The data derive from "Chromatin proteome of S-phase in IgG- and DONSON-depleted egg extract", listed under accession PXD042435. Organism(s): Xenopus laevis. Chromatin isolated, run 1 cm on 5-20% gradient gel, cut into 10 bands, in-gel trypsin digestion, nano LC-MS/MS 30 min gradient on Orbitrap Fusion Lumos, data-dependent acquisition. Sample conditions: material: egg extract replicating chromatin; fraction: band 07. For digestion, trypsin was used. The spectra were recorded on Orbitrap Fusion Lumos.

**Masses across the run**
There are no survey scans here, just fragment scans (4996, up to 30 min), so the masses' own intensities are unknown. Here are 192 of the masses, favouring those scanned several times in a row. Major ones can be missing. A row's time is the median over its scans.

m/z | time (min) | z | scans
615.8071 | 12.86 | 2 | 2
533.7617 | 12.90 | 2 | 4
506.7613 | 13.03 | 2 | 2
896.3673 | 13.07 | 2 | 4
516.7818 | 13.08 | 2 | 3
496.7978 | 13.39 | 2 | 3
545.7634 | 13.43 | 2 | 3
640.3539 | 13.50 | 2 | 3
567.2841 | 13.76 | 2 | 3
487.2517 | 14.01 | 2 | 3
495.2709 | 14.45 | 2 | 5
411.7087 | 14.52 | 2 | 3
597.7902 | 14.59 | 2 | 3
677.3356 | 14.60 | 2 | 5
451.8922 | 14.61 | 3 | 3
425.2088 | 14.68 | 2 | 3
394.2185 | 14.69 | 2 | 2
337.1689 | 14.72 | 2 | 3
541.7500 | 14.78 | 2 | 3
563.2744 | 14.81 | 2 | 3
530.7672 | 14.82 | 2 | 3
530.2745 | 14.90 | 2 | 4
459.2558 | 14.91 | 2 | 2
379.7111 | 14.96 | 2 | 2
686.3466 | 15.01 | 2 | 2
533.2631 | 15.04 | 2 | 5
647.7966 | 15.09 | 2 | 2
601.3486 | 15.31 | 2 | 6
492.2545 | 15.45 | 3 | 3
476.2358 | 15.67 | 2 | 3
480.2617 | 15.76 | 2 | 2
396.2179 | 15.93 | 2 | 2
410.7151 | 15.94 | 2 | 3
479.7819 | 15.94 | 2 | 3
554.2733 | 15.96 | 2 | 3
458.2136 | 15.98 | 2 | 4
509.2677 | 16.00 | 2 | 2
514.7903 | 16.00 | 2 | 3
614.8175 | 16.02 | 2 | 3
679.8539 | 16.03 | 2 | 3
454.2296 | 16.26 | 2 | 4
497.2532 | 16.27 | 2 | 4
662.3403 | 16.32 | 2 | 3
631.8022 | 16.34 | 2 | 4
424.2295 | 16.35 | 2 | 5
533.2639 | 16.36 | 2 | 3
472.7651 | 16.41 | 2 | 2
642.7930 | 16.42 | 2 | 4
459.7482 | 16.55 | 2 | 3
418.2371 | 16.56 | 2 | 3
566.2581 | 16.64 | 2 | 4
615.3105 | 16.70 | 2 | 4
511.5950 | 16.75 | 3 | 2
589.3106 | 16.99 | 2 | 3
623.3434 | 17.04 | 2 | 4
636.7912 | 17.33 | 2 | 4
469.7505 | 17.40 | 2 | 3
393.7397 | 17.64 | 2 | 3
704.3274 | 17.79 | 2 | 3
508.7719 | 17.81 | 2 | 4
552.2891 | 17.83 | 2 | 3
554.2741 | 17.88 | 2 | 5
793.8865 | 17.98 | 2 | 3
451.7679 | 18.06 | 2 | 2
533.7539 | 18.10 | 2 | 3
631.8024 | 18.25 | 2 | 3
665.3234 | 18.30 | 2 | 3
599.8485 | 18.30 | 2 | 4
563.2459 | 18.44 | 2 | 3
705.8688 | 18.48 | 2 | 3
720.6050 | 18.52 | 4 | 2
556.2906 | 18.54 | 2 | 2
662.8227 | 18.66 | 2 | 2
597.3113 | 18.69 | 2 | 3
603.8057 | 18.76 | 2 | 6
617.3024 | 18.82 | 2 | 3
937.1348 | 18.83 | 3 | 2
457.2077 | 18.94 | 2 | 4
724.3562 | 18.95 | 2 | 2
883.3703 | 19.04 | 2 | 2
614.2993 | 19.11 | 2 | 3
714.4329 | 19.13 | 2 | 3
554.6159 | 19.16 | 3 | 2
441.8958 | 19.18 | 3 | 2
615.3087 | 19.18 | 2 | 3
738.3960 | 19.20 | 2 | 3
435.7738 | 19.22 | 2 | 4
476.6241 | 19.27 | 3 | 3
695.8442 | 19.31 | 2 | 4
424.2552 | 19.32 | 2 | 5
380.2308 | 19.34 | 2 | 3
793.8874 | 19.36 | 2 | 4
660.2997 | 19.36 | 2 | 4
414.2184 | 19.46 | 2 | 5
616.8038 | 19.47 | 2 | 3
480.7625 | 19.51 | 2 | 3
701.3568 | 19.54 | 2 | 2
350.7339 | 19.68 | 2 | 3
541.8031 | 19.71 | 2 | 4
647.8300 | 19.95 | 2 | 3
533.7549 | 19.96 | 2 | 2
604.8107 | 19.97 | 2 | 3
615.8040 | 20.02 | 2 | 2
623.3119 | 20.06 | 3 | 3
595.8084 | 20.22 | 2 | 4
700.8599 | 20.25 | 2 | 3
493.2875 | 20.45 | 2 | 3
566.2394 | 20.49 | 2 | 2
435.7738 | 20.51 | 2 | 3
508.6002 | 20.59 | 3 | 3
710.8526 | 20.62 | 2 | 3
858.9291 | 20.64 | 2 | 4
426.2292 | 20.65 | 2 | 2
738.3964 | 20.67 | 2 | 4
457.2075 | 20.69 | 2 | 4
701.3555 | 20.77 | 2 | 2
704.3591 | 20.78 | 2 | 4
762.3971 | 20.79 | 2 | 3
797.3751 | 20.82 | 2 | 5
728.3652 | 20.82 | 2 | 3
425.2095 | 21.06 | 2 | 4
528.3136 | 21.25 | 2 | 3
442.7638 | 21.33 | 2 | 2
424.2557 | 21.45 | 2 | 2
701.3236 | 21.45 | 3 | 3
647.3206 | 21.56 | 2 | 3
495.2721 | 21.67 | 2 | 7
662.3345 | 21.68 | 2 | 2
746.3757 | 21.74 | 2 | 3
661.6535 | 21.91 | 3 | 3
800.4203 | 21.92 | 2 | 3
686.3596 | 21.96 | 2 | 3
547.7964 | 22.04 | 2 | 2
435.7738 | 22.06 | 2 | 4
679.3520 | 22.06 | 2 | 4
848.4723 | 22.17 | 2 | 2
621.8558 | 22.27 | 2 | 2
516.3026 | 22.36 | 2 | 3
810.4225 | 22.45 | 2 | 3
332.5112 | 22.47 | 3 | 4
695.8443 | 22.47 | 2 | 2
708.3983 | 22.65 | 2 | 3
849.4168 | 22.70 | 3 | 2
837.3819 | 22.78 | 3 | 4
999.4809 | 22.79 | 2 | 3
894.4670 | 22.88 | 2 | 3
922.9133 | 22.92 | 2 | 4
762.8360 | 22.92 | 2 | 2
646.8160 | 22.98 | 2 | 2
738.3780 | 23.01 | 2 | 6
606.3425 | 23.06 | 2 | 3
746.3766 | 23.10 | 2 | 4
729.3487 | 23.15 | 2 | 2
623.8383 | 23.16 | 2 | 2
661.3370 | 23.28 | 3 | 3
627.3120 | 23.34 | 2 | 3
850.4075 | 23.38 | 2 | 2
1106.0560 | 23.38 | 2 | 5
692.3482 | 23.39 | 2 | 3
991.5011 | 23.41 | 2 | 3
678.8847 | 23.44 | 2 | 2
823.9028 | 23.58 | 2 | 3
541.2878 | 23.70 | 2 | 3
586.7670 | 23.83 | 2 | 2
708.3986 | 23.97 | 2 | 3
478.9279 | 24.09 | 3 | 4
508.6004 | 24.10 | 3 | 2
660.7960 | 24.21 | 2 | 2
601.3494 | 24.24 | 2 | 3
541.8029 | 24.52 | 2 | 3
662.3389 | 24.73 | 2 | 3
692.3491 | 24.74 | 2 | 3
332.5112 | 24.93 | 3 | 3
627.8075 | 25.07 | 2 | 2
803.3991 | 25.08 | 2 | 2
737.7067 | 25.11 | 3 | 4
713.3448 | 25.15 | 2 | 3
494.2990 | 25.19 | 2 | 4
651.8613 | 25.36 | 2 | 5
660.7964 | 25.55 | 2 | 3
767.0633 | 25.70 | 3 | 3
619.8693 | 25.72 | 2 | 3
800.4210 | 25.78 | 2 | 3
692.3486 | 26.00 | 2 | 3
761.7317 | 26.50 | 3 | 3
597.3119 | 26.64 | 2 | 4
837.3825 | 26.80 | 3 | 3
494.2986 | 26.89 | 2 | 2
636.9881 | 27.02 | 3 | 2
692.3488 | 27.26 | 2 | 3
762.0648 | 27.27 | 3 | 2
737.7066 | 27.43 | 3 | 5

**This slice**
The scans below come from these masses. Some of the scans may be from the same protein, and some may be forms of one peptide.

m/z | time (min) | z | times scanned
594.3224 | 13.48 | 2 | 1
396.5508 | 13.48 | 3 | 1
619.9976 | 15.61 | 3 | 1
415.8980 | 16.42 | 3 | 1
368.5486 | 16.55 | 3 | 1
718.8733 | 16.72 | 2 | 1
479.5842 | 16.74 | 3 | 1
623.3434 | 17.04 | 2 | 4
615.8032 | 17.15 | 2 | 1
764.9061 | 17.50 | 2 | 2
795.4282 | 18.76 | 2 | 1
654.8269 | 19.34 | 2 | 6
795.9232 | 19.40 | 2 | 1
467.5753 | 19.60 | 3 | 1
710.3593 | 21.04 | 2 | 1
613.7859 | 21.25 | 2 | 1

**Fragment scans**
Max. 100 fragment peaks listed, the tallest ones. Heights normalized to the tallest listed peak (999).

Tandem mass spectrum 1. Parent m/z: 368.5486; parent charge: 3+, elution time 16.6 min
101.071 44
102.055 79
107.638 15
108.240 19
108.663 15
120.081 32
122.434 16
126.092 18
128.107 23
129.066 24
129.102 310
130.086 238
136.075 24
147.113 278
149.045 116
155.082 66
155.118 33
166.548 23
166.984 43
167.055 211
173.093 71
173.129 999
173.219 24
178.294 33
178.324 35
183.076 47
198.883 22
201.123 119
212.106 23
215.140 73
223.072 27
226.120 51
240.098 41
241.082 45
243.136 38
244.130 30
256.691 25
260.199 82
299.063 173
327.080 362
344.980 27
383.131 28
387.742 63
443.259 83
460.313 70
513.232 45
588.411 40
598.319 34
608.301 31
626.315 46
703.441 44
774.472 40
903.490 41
Identified fragments:
147.113 → y1
260.199 → y2
460.313 → y4
588.411 → y5
703.441 → y6
774.472 → y7
387.742 → y7++
201.123 → b2
129.102 → y1-H2O
130.086 → y1-NH3
443.259 → y8-H2O++
626.315 → b6-H2O
173.129 → a2
215.140 → internal LE-CO
243.136 → internal LE
244.130 → internal DK
102.055 → immonium E
Best hit: SLEADKSLLK (confidence 0.99)
Protein: Lamin-B3 (lmnb3.L, P10999)

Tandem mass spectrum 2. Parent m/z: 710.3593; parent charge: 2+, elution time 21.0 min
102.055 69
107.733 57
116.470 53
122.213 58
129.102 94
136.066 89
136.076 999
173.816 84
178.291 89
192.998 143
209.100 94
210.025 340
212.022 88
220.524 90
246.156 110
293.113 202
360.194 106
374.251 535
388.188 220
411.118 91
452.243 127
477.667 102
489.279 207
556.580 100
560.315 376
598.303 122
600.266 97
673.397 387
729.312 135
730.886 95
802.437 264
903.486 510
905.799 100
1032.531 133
Identified fragments:
374.251 → y3
489.279 → y4
560.315 → y5
673.397 → y6
802.437 → y7
903.486 → y8
452.243 → y8++
1032.531 → y9
598.303 → y10++
388.188 → b3
129.102 → y1-H2O
600.266 → b5-H2O
729.312 → b6-H2O
360.194 → a3
293.113 → internal YE
102.055 → immonium E
136.076 → immonium Y
Best hit: [-17.0265]-QLYETELADARK (confidence 0.99)
Protein: Lamin-B3 (lmnb3.L, P10999)

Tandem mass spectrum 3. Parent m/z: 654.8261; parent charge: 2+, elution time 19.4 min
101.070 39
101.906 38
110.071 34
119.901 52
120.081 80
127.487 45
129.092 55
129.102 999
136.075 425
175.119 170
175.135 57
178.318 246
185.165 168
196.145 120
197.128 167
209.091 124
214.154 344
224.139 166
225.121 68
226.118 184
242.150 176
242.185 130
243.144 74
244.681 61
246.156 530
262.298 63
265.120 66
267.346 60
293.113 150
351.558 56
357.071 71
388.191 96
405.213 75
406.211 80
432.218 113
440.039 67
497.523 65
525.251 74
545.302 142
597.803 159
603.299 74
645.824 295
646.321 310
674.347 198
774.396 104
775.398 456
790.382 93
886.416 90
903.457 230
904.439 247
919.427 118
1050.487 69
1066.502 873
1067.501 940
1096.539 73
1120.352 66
Identified fragments:
175.119 → y1
246.156 → y2
432.218 → y4
545.302 → y5
674.347 → y6
775.398 → y7
904.439 → y8
1067.501 → y9
242.150 → b2
405.213 → b3
525.251 → y9-H2O++
224.139 → b2-H2O
225.121 → b2-NH3
388.191 → b3-NH3
101.070 → a1
214.154 → a2
645.824 → precursor-H2O++
265.120 → internal YE-CO
293.113 → internal YE
136.075 → immonium Y
646.321 → precursor-H2O++ isotope
Best hit: QLYETELADAR (confidence 0.99)
Protein: Lamin-B3 (lmnb3.L, P10999)

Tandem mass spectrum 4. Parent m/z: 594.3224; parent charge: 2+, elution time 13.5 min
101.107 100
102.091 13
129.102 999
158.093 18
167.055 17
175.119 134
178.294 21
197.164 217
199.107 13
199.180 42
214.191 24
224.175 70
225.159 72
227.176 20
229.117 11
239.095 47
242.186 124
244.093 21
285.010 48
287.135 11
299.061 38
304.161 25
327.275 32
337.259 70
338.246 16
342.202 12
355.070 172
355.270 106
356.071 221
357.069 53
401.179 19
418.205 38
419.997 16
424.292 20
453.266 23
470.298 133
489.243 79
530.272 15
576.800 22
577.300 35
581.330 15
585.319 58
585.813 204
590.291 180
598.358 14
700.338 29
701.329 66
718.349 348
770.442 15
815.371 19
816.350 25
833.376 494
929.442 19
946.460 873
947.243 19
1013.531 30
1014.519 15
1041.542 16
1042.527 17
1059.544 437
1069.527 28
Identified fragments:
175.119 → y1
304.161 → y2
418.205 → y3
489.243 → y4
590.291 → y5
718.349 → y6
833.376 → y7
946.460 → y8
1059.544 → y9
530.272 → y9++
242.186 → b2
355.270 → b3
470.298 → b4
598.358 → b5
770.442 → b7
1013.531 → b9
158.093 → y1-NH3
287.135 → y2-NH3
401.179 → y3-NH3
700.338 → y6-H2O
701.329 → y6-NH3
815.371 → y7-H2O
816.350 → y7-NH3
929.442 → y8-NH3
1041.542 → y9-H2O
1042.527 → y9-NH3
224.175 → b2-H2O
225.159 → b2-NH3
337.259 → b3-H2O
338.246 → b3-NH3
581.330 → b5-NH3
101.107 → a1
214.191 → a2
327.275 → a3
585.319 → precursor-H2O++
585.813 → precursor-NH3++
199.180 → internal LL-CO
227.176 → internal LL
229.117 → internal LD
244.093 → internal DQ
342.202 → internal LLD
Best hit: KLLDQTANER (confidence 0.99)
Protein: Lamin-B3 (lmnb3.L, P10999)

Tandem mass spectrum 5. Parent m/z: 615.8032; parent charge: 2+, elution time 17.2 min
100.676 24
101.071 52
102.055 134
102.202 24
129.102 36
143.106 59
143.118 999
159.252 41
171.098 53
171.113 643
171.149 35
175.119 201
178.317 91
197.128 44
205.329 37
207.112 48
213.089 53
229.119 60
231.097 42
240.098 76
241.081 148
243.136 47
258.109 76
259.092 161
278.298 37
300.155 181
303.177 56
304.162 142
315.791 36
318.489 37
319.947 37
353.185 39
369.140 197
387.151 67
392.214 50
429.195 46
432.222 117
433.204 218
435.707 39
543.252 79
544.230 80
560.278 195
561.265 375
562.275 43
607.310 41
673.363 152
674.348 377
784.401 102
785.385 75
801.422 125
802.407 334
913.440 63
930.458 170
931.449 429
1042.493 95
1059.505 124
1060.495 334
Identified fragments:
175.119 → y1
304.162 → y2
433.204 → y3
561.265 → y4
674.348 → y5
802.407 → y6
931.449 → y7
1060.495 → y8
171.113 → b2
300.155 → b3
429.195 → b4
543.252 → y4-H2O
544.230 → y4-NH3
784.401 → y6-H2O
785.385 → y6-NH3
913.440 → y7-H2O
1042.493 → y8-H2O
143.118 → a2
231.097 → internal EE-CO
240.098 → internal EQ-H2O
241.081 → internal EE-H2O
243.136 → internal LE
258.109 → internal EQ
259.092 → internal EE
369.140 → internal EEQ-H2O
387.151 → internal EEQ
101.071 → immonium Q
102.055 → immonium E
Best hit: GLEEQLQEQ[+0.9840]R (confidence 0.80); or GLEEQLQ[+0.9840]EQR (confidence 0.15)
The site of the modification is ambiguous.
Protein: Lamin-B3 (lmnb3.L, P10999)

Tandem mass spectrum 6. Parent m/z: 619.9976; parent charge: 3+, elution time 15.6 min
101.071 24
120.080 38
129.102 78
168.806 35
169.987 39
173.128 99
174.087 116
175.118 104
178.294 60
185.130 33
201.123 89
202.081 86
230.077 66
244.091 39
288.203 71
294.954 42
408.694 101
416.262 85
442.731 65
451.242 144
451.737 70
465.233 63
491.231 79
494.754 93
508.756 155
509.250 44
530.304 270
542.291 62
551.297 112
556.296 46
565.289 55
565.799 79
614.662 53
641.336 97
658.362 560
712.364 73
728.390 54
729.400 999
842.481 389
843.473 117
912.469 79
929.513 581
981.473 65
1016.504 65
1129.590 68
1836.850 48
Identified fragments:
175.118 → y1
288.203 → y2
416.262 → y3
530.304 → y4
658.362 → y5
729.400 → y6
842.481 → y7
929.513 → y8
202.081 → b2
408.694 → b7++
465.233 → b8++
1016.504 → b9
508.756 → b9++
1129.590 → b10
565.289 → b10++
641.336 → y5-NH3
712.364 → y6-NH3
556.296 → b10-H2O++
174.087 → a2
173.128 → internal LS-CO
185.130 → internal LA
201.123 → internal LS
230.077 → internal ND
244.091 → internal EN
101.071 → immonium Q
Best hit: NSKKENDLSLAQNQLR (confidence 0.99)
Protein: Lamin-B3 (lmnb3.L, P10999)

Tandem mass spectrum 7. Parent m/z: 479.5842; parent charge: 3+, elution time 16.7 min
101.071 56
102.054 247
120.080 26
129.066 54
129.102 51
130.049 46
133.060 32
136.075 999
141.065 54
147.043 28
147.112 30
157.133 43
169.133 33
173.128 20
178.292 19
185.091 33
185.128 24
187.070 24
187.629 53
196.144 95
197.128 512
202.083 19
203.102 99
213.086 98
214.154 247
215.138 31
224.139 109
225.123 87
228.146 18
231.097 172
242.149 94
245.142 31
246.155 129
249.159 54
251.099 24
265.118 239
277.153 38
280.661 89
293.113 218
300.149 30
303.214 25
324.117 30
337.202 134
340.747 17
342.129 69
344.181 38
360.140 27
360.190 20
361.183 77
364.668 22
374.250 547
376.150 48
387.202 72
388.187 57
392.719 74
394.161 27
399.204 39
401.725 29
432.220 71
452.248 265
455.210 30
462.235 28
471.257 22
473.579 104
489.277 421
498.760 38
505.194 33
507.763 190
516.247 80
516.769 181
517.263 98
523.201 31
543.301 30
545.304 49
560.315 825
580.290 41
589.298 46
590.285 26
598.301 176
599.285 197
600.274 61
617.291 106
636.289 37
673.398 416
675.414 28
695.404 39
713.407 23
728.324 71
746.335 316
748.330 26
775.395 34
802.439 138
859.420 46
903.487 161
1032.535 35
Against scan 2, this peptide measures about 17.03 Da heavier. The peaks in common include that scan's y4, y5, y6, y7, y8, y8++, y9 and y10++.
Identified fragments:
147.112 → y1
303.214 → y2
374.250 → y3
187.629 → y3++
489.277 → y4
245.142 → y4++
560.315 → y5
280.661 → y5++
673.398 → y6
337.202 → y6++
802.439 → y7
401.725 → y7++
903.487 → y8
452.248 → y8++
1032.535 → y9
516.769 → y9++
598.301 → y10++
399.204 → y10+++
242.149 → b2
129.102 → y1-H2O
392.719 → y7-H2O++
507.763 → y9-H2O++
589.298 → y10-H2O++
224.139 → b2-H2O
225.123 → b2-NH3
387.202 → b3-H2O
388.187 → b3-NH3
516.247 → b4-H2O
617.291 → b5-H2O
746.335 → b6-H2O
859.420 → b7-H2O
101.071 → a1
214.154 → a2
473.579 → precursor-H2O+++
157.133 → internal LA-CO
185.128 → internal LA
187.070 → internal AD
203.102 → internal ET-CO
213.086 → internal ET-H2O
228.146 → internal AR
231.097 → internal ET
249.159 → internal LY-CO
265.118 → internal YE-CO
277.153 → internal LY
293.113 → internal YE
342.129 → internal ETE-H2O
344.181 → internal TEL
360.140 → internal ETE
376.150 → internal YET-H2O
394.161 → internal YET
523.201 → internal YETE
102.054 → immonium E
136.075 → immonium Y
Best hit: QLYETELADARK (confidence 0.99)
Protein: Lamin-B3 (lmnb3.L, P10999)

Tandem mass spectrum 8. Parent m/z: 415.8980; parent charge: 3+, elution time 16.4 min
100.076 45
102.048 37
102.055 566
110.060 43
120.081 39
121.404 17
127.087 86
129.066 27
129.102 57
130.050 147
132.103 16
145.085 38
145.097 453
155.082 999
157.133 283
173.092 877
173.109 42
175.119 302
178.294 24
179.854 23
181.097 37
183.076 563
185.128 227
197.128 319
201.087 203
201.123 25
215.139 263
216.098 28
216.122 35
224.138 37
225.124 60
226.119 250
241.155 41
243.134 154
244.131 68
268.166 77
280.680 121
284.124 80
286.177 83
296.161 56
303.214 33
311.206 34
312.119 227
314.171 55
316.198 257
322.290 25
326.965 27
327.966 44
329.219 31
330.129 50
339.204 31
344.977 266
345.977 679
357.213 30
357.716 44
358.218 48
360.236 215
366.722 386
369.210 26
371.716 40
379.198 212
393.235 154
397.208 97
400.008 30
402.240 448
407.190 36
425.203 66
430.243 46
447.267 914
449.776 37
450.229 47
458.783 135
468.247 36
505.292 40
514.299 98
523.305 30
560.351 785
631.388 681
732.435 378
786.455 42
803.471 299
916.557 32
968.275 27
Identified fragments:
175.119 → y1
303.214 → y2
360.236 → y3
447.267 → y4
224.138 → y4++
560.351 → y5
280.680 → y5++
631.388 → y6
316.198 → y6++
732.435 → y7
366.722 → y7++
803.471 → y8
402.240 → y8++
916.557 → y9
458.783 → y9++
523.305 → y10++
201.087 → b2
330.129 → b3
430.243 → y4-NH3
357.716 → y7-H2O++
393.235 → y8-H2O++
449.776 → y9-H2O++
514.299 → y10-H2O++
183.076 → b2-H2O
312.119 → b3-H2O
425.203 → b4-H2O
102.055 → a1
173.092 → a2
157.133 → internal LA-CO
185.128 → internal LA
201.123 → internal LS
215.139 → internal EL-CO
225.124 → internal EL-H2O
226.119 → internal ATA-H2O
243.134 → internal EL
244.131 → internal ATA
268.166 → internal LAT-H2O
286.177 → internal LAT
296.161 → internal AEL-H2O
314.171 → internal AEL
357.213 → internal LATA
Best hit: EAELATALSGKR (confidence 0.99)
Protein: Lamin-B3 (lmnb3.L, P10999)

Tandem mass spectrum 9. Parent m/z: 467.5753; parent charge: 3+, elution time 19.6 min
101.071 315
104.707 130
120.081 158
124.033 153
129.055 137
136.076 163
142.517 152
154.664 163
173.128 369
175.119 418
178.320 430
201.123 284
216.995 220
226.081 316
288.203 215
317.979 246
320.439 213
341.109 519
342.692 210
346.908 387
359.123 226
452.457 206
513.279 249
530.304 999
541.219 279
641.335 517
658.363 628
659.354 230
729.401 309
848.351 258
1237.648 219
Relative to scan 6, this peptide measures about 457.27 Da lighter. The peaks in common include scan 6's y1, y2, y4, y5 and y6.
Identified fragments:
175.119 → y1
288.203 → y2
530.304 → y4
658.363 → y5
729.401 → y6
359.123 → b3
513.279 → y4-NH3
641.335 → y5-NH3
226.081 → b2-H2O
341.109 → b3-H2O
173.128 → internal LS-CO
201.123 → internal LS
101.071 → immonium Q
Best hit: ENDLSLAQNQLR (confidence 0.99)
Protein: Lamin-B3 (lmnb3.L, P10999)

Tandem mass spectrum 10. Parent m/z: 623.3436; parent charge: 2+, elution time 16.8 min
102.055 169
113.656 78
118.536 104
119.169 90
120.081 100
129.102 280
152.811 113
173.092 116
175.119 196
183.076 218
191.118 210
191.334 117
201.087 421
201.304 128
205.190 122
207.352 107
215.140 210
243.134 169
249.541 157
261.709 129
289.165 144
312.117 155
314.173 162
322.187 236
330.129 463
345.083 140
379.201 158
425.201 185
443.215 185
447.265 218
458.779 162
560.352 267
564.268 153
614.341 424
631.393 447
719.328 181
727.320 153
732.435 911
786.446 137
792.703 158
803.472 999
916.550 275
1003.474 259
The same neutral mass as scan 8, at another charge and at about the same time. Shared peaks include scan 8's y1, y4, y5, y6, y7, y8, y9 and y9++.
Identified fragments:
175.119 → y1
447.265 → y4
560.352 → y5
631.393 → y6
732.435 → y7
803.472 → y8
916.550 → y9
458.779 → y9++
201.087 → b2
330.129 → b3
443.215 → b4
786.446 → y8-NH3
183.076 → b2-H2O
312.117 → b3-H2O
425.201 → b4-H2O
102.055 → a1
173.092 → a2
614.341 → precursor-H2O++
215.140 → internal EL-CO
243.134 → internal EL
314.173 → internal AEL
Best hit: EAELATALSGKR (confidence 0.99)
Protein: Lamin-B3 (lmnb3.L, P10999)

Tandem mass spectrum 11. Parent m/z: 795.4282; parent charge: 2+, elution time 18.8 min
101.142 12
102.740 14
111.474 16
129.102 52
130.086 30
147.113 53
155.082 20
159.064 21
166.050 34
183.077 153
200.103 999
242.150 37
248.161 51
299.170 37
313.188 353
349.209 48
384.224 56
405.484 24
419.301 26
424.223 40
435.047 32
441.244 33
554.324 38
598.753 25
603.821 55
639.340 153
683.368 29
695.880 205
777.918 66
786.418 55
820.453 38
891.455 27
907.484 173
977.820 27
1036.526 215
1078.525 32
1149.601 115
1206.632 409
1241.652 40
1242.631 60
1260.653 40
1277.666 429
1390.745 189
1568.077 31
Identified fragments:
147.113 → y1
248.161 → y2
349.209 → y3
820.453 → y7
907.484 → y8
1036.526 → y9
1149.601 → y10
1206.632 → y11
603.821 → y11++
1277.666 → y12
639.340 → y12++
1390.745 → y13
695.880 → y13++
200.103 → b2
313.188 → b3
384.224 → b4
441.244 → b5
554.324 → b6
683.368 → b7
1241.652 → b12
129.102 → y1-H2O
130.086 → y1-NH3
1260.653 → y12-NH3
183.077 → b2-NH3
424.223 → b5-NH3
786.418 → precursor-H2O++
242.150 → internal QI
Best hit: AQIAGLESSLRDTTK (confidence 0.99)
Protein: Lamin-B3 (lmnb3.L, P10999)

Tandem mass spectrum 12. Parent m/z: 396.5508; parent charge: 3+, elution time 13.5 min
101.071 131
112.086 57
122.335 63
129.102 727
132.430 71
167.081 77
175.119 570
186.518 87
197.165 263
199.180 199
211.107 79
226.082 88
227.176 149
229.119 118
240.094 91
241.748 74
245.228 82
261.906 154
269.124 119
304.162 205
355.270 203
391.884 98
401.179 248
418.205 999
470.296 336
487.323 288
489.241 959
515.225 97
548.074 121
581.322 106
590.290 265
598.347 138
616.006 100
Same neutral mass as scan 4, in a different charge state and at about the same time. The peaks in common include scan 4's b3, b4, b5, y1, y2, y3, y4 and y5.
Identified fragments:
175.119 → y1
304.162 → y2
418.205 → y3
489.241 → y4
590.290 → y5
355.270 → b3
470.296 → b4
598.347 → b5
401.179 → y3-NH3
581.322 → b5-NH3
199.180 → internal LL-CO
227.176 → internal LL
229.119 → internal LD
101.071 → immonium Q
112.086 → immonium R-NH3
Best hit: KLLDQTANER (confidence 0.99)
Protein: Lamin-B3 (lmnb3.L, P10999)

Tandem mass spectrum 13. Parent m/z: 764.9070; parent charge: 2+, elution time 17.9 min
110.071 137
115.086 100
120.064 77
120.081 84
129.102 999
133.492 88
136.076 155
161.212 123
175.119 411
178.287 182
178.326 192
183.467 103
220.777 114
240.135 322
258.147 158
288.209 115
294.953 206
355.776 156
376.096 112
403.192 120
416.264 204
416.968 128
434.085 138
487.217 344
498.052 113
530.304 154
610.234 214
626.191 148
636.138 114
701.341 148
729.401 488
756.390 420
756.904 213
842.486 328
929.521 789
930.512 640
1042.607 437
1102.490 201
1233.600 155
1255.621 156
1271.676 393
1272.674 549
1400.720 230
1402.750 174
Compared with scan 9, the neutral mass is about 128.10 Da heavier. Recurring here: that scan's y1, y2, y4 and y6. Moved by the same mass: scan 9's b3 to 487.217 (b4 here).
Identified fragments:
175.119 → y1
288.209 → y2
416.264 → y3
530.304 → y4
729.401 → y6
842.486 → y7
929.521 → y8
1042.607 → y9
1271.676 → y11
1400.720 → y12
258.147 → b2
487.217 → b4
240.135 → b2-H2O
756.390 → precursor-NH3++
1272.674 → y11 isotope
Best hit: KENDLSLAQNQLR (confidence 0.99)
Protein: Lamin-B3 (lmnb3.L, P10999)

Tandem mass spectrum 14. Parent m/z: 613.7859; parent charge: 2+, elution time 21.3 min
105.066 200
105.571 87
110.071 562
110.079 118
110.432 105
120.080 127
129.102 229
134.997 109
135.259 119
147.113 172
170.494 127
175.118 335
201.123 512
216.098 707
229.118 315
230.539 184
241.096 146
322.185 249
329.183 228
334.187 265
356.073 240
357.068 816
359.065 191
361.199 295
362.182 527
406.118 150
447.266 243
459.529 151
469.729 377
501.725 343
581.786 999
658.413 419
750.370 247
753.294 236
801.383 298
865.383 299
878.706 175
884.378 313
Identified fragments:
175.118 → y1
361.199 → y2
750.370 → y5
865.383 → y6
501.725 → y7++
362.182 → b3
753.294 → b6
801.383 → y6-CH4SO
469.729 → y7-CH4SO++
334.187 → a3
581.786 → precursor-CH4SO++
110.071 → immonium H
Best hit: [-17.0265]-QLHDEM[+15.9949]LWR (confidence 0.70)
Protein: Lamin-B3 (lmnb3.L, P10999), if the peptide is right

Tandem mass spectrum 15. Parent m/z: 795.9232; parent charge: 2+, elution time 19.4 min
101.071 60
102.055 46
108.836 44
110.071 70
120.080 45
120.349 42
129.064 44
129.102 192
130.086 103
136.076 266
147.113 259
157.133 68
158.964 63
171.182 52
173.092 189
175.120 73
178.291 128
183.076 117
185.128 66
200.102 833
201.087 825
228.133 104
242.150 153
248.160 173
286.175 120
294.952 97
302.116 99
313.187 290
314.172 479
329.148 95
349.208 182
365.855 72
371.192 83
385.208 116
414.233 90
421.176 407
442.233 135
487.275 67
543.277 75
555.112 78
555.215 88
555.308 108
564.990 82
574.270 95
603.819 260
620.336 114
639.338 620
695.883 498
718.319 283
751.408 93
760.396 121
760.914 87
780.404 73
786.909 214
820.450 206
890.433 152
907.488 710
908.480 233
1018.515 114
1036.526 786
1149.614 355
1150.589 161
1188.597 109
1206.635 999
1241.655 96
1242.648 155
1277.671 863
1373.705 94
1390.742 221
Compared with scan 11, the neutral mass is about 0.99 Da heavier. The peaks in common include that scan's y9, y10, y11, y11++, y12, y12++, y13 and y13++. Moved by the same mass: scan 11's b2 to 201.087, b3 to 314.172, b4 to 385.208, b5 to 442.233, b6 to 555.308.
Identified fragments:
147.113 → y1
248.160 → y2
349.208 → y3
620.336 → y5
820.450 → y7
907.488 → y8
1036.526 → y9
1149.614 → y10
1206.635 → y11
603.819 → y11++
1277.671 → y12
639.338 → y12++
1390.742 → y13
695.883 → y13++
760.396 → y14++
201.087 → b2
314.172 → b3
385.208 → b4
442.233 → b5
555.308 → b6
1242.648 → b12
129.102 → y1-H2O
130.086 → y1-NH3
1018.515 → y9-H2O
751.408 → y14-H2O++
183.076 → b2-H2O
173.092 → a2
286.175 → a3
414.233 → a5
786.909 → precursor-H2O++
101.071 → internal AG-CO
129.064 → internal AG
157.133 → internal IA-CO
185.128 → internal IA
242.150 → internal IAG
371.192 → internal Q[+0.9840]IAG
102.055 → immonium E
Best hit: AQ[+0.9840]IAGLESSLRDTTK (confidence 0.99)
Protein: Lamin-B3 (lmnb3.L, P10999)

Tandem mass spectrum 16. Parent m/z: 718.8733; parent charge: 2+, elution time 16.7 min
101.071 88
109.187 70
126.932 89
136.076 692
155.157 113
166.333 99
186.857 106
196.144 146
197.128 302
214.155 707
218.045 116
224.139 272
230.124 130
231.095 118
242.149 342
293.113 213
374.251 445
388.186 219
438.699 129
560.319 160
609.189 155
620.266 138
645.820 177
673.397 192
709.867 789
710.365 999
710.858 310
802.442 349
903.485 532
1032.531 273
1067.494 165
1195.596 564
The same neutral mass as scan 7, in a different charge state and at about the same time. Shared peaks include that scan's b2, y3, y5, y6, y7, y8 and y9.
Identified fragments:
374.251 → y3
560.319 → y5
673.397 → y6
802.442 → y7
903.485 → y8
1032.531 → y9
1195.596 → y10
242.149 → b2
645.820 → b11++
224.139 → b2-H2O
388.186 → b3-NH3
101.071 → a1
214.155 → a2
709.867 → precursor-H2O++
710.365 → precursor-NH3++
293.113 → internal YE
136.076 → immonium Y
Best hit: QLYETELADARK (confidence 0.99)
Protein: Lamin-B3 (lmnb3.L, P10999)

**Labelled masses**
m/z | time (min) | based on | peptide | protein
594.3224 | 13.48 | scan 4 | KLLDQTANER | lmnb3.L
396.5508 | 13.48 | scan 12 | KLLDQTANER | lmnb3.L
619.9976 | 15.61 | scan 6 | NSKKENDLSLAQNQLR | lmnb3.L
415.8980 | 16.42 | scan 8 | EAELATALSGKR | lmnb3.L
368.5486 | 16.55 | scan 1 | SLEADKSLLK | lmnb3.L
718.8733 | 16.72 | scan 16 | QLYETELADARK | lmnb3.L
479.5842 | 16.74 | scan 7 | QLYETELADARK | lmnb3.L
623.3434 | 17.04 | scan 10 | EAELATALSGKR | lmnb3.L
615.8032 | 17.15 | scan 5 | GLEEQLQEQ[+0.9840]R (site uncertain) | lmnb3.L
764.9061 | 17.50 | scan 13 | KENDLSLAQNQLR | lmnb3.L
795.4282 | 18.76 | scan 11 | AQIAGLESSLRDTTK | lmnb3.L
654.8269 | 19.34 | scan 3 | QLYETELADAR | lmnb3.L
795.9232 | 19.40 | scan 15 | AQ[+0.9840]IAGLESSLRDTTK | lmnb3.L
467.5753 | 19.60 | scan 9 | ENDLSLAQNQLR | lmnb3.L
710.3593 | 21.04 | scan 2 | [-17.0265]-QLYETELADARK | lmnb3.L
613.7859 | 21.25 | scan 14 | [-17.0265]-QLHDEM[+15.9949]LWR (uncertain) | lmnb3.L, if the peptide is right

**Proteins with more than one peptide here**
- Scans 1, 2, 3, 4, 5, 6, 7, 8, 9, 10, 11, 12, 13, 15 and 16: 10 peptides of Lamin-B3 (lmnb3.L, P10999). These scans cover residues 50-59, 78-98, 119-134 and 144-180 of its 583 residues. Scan 14 may belong here too.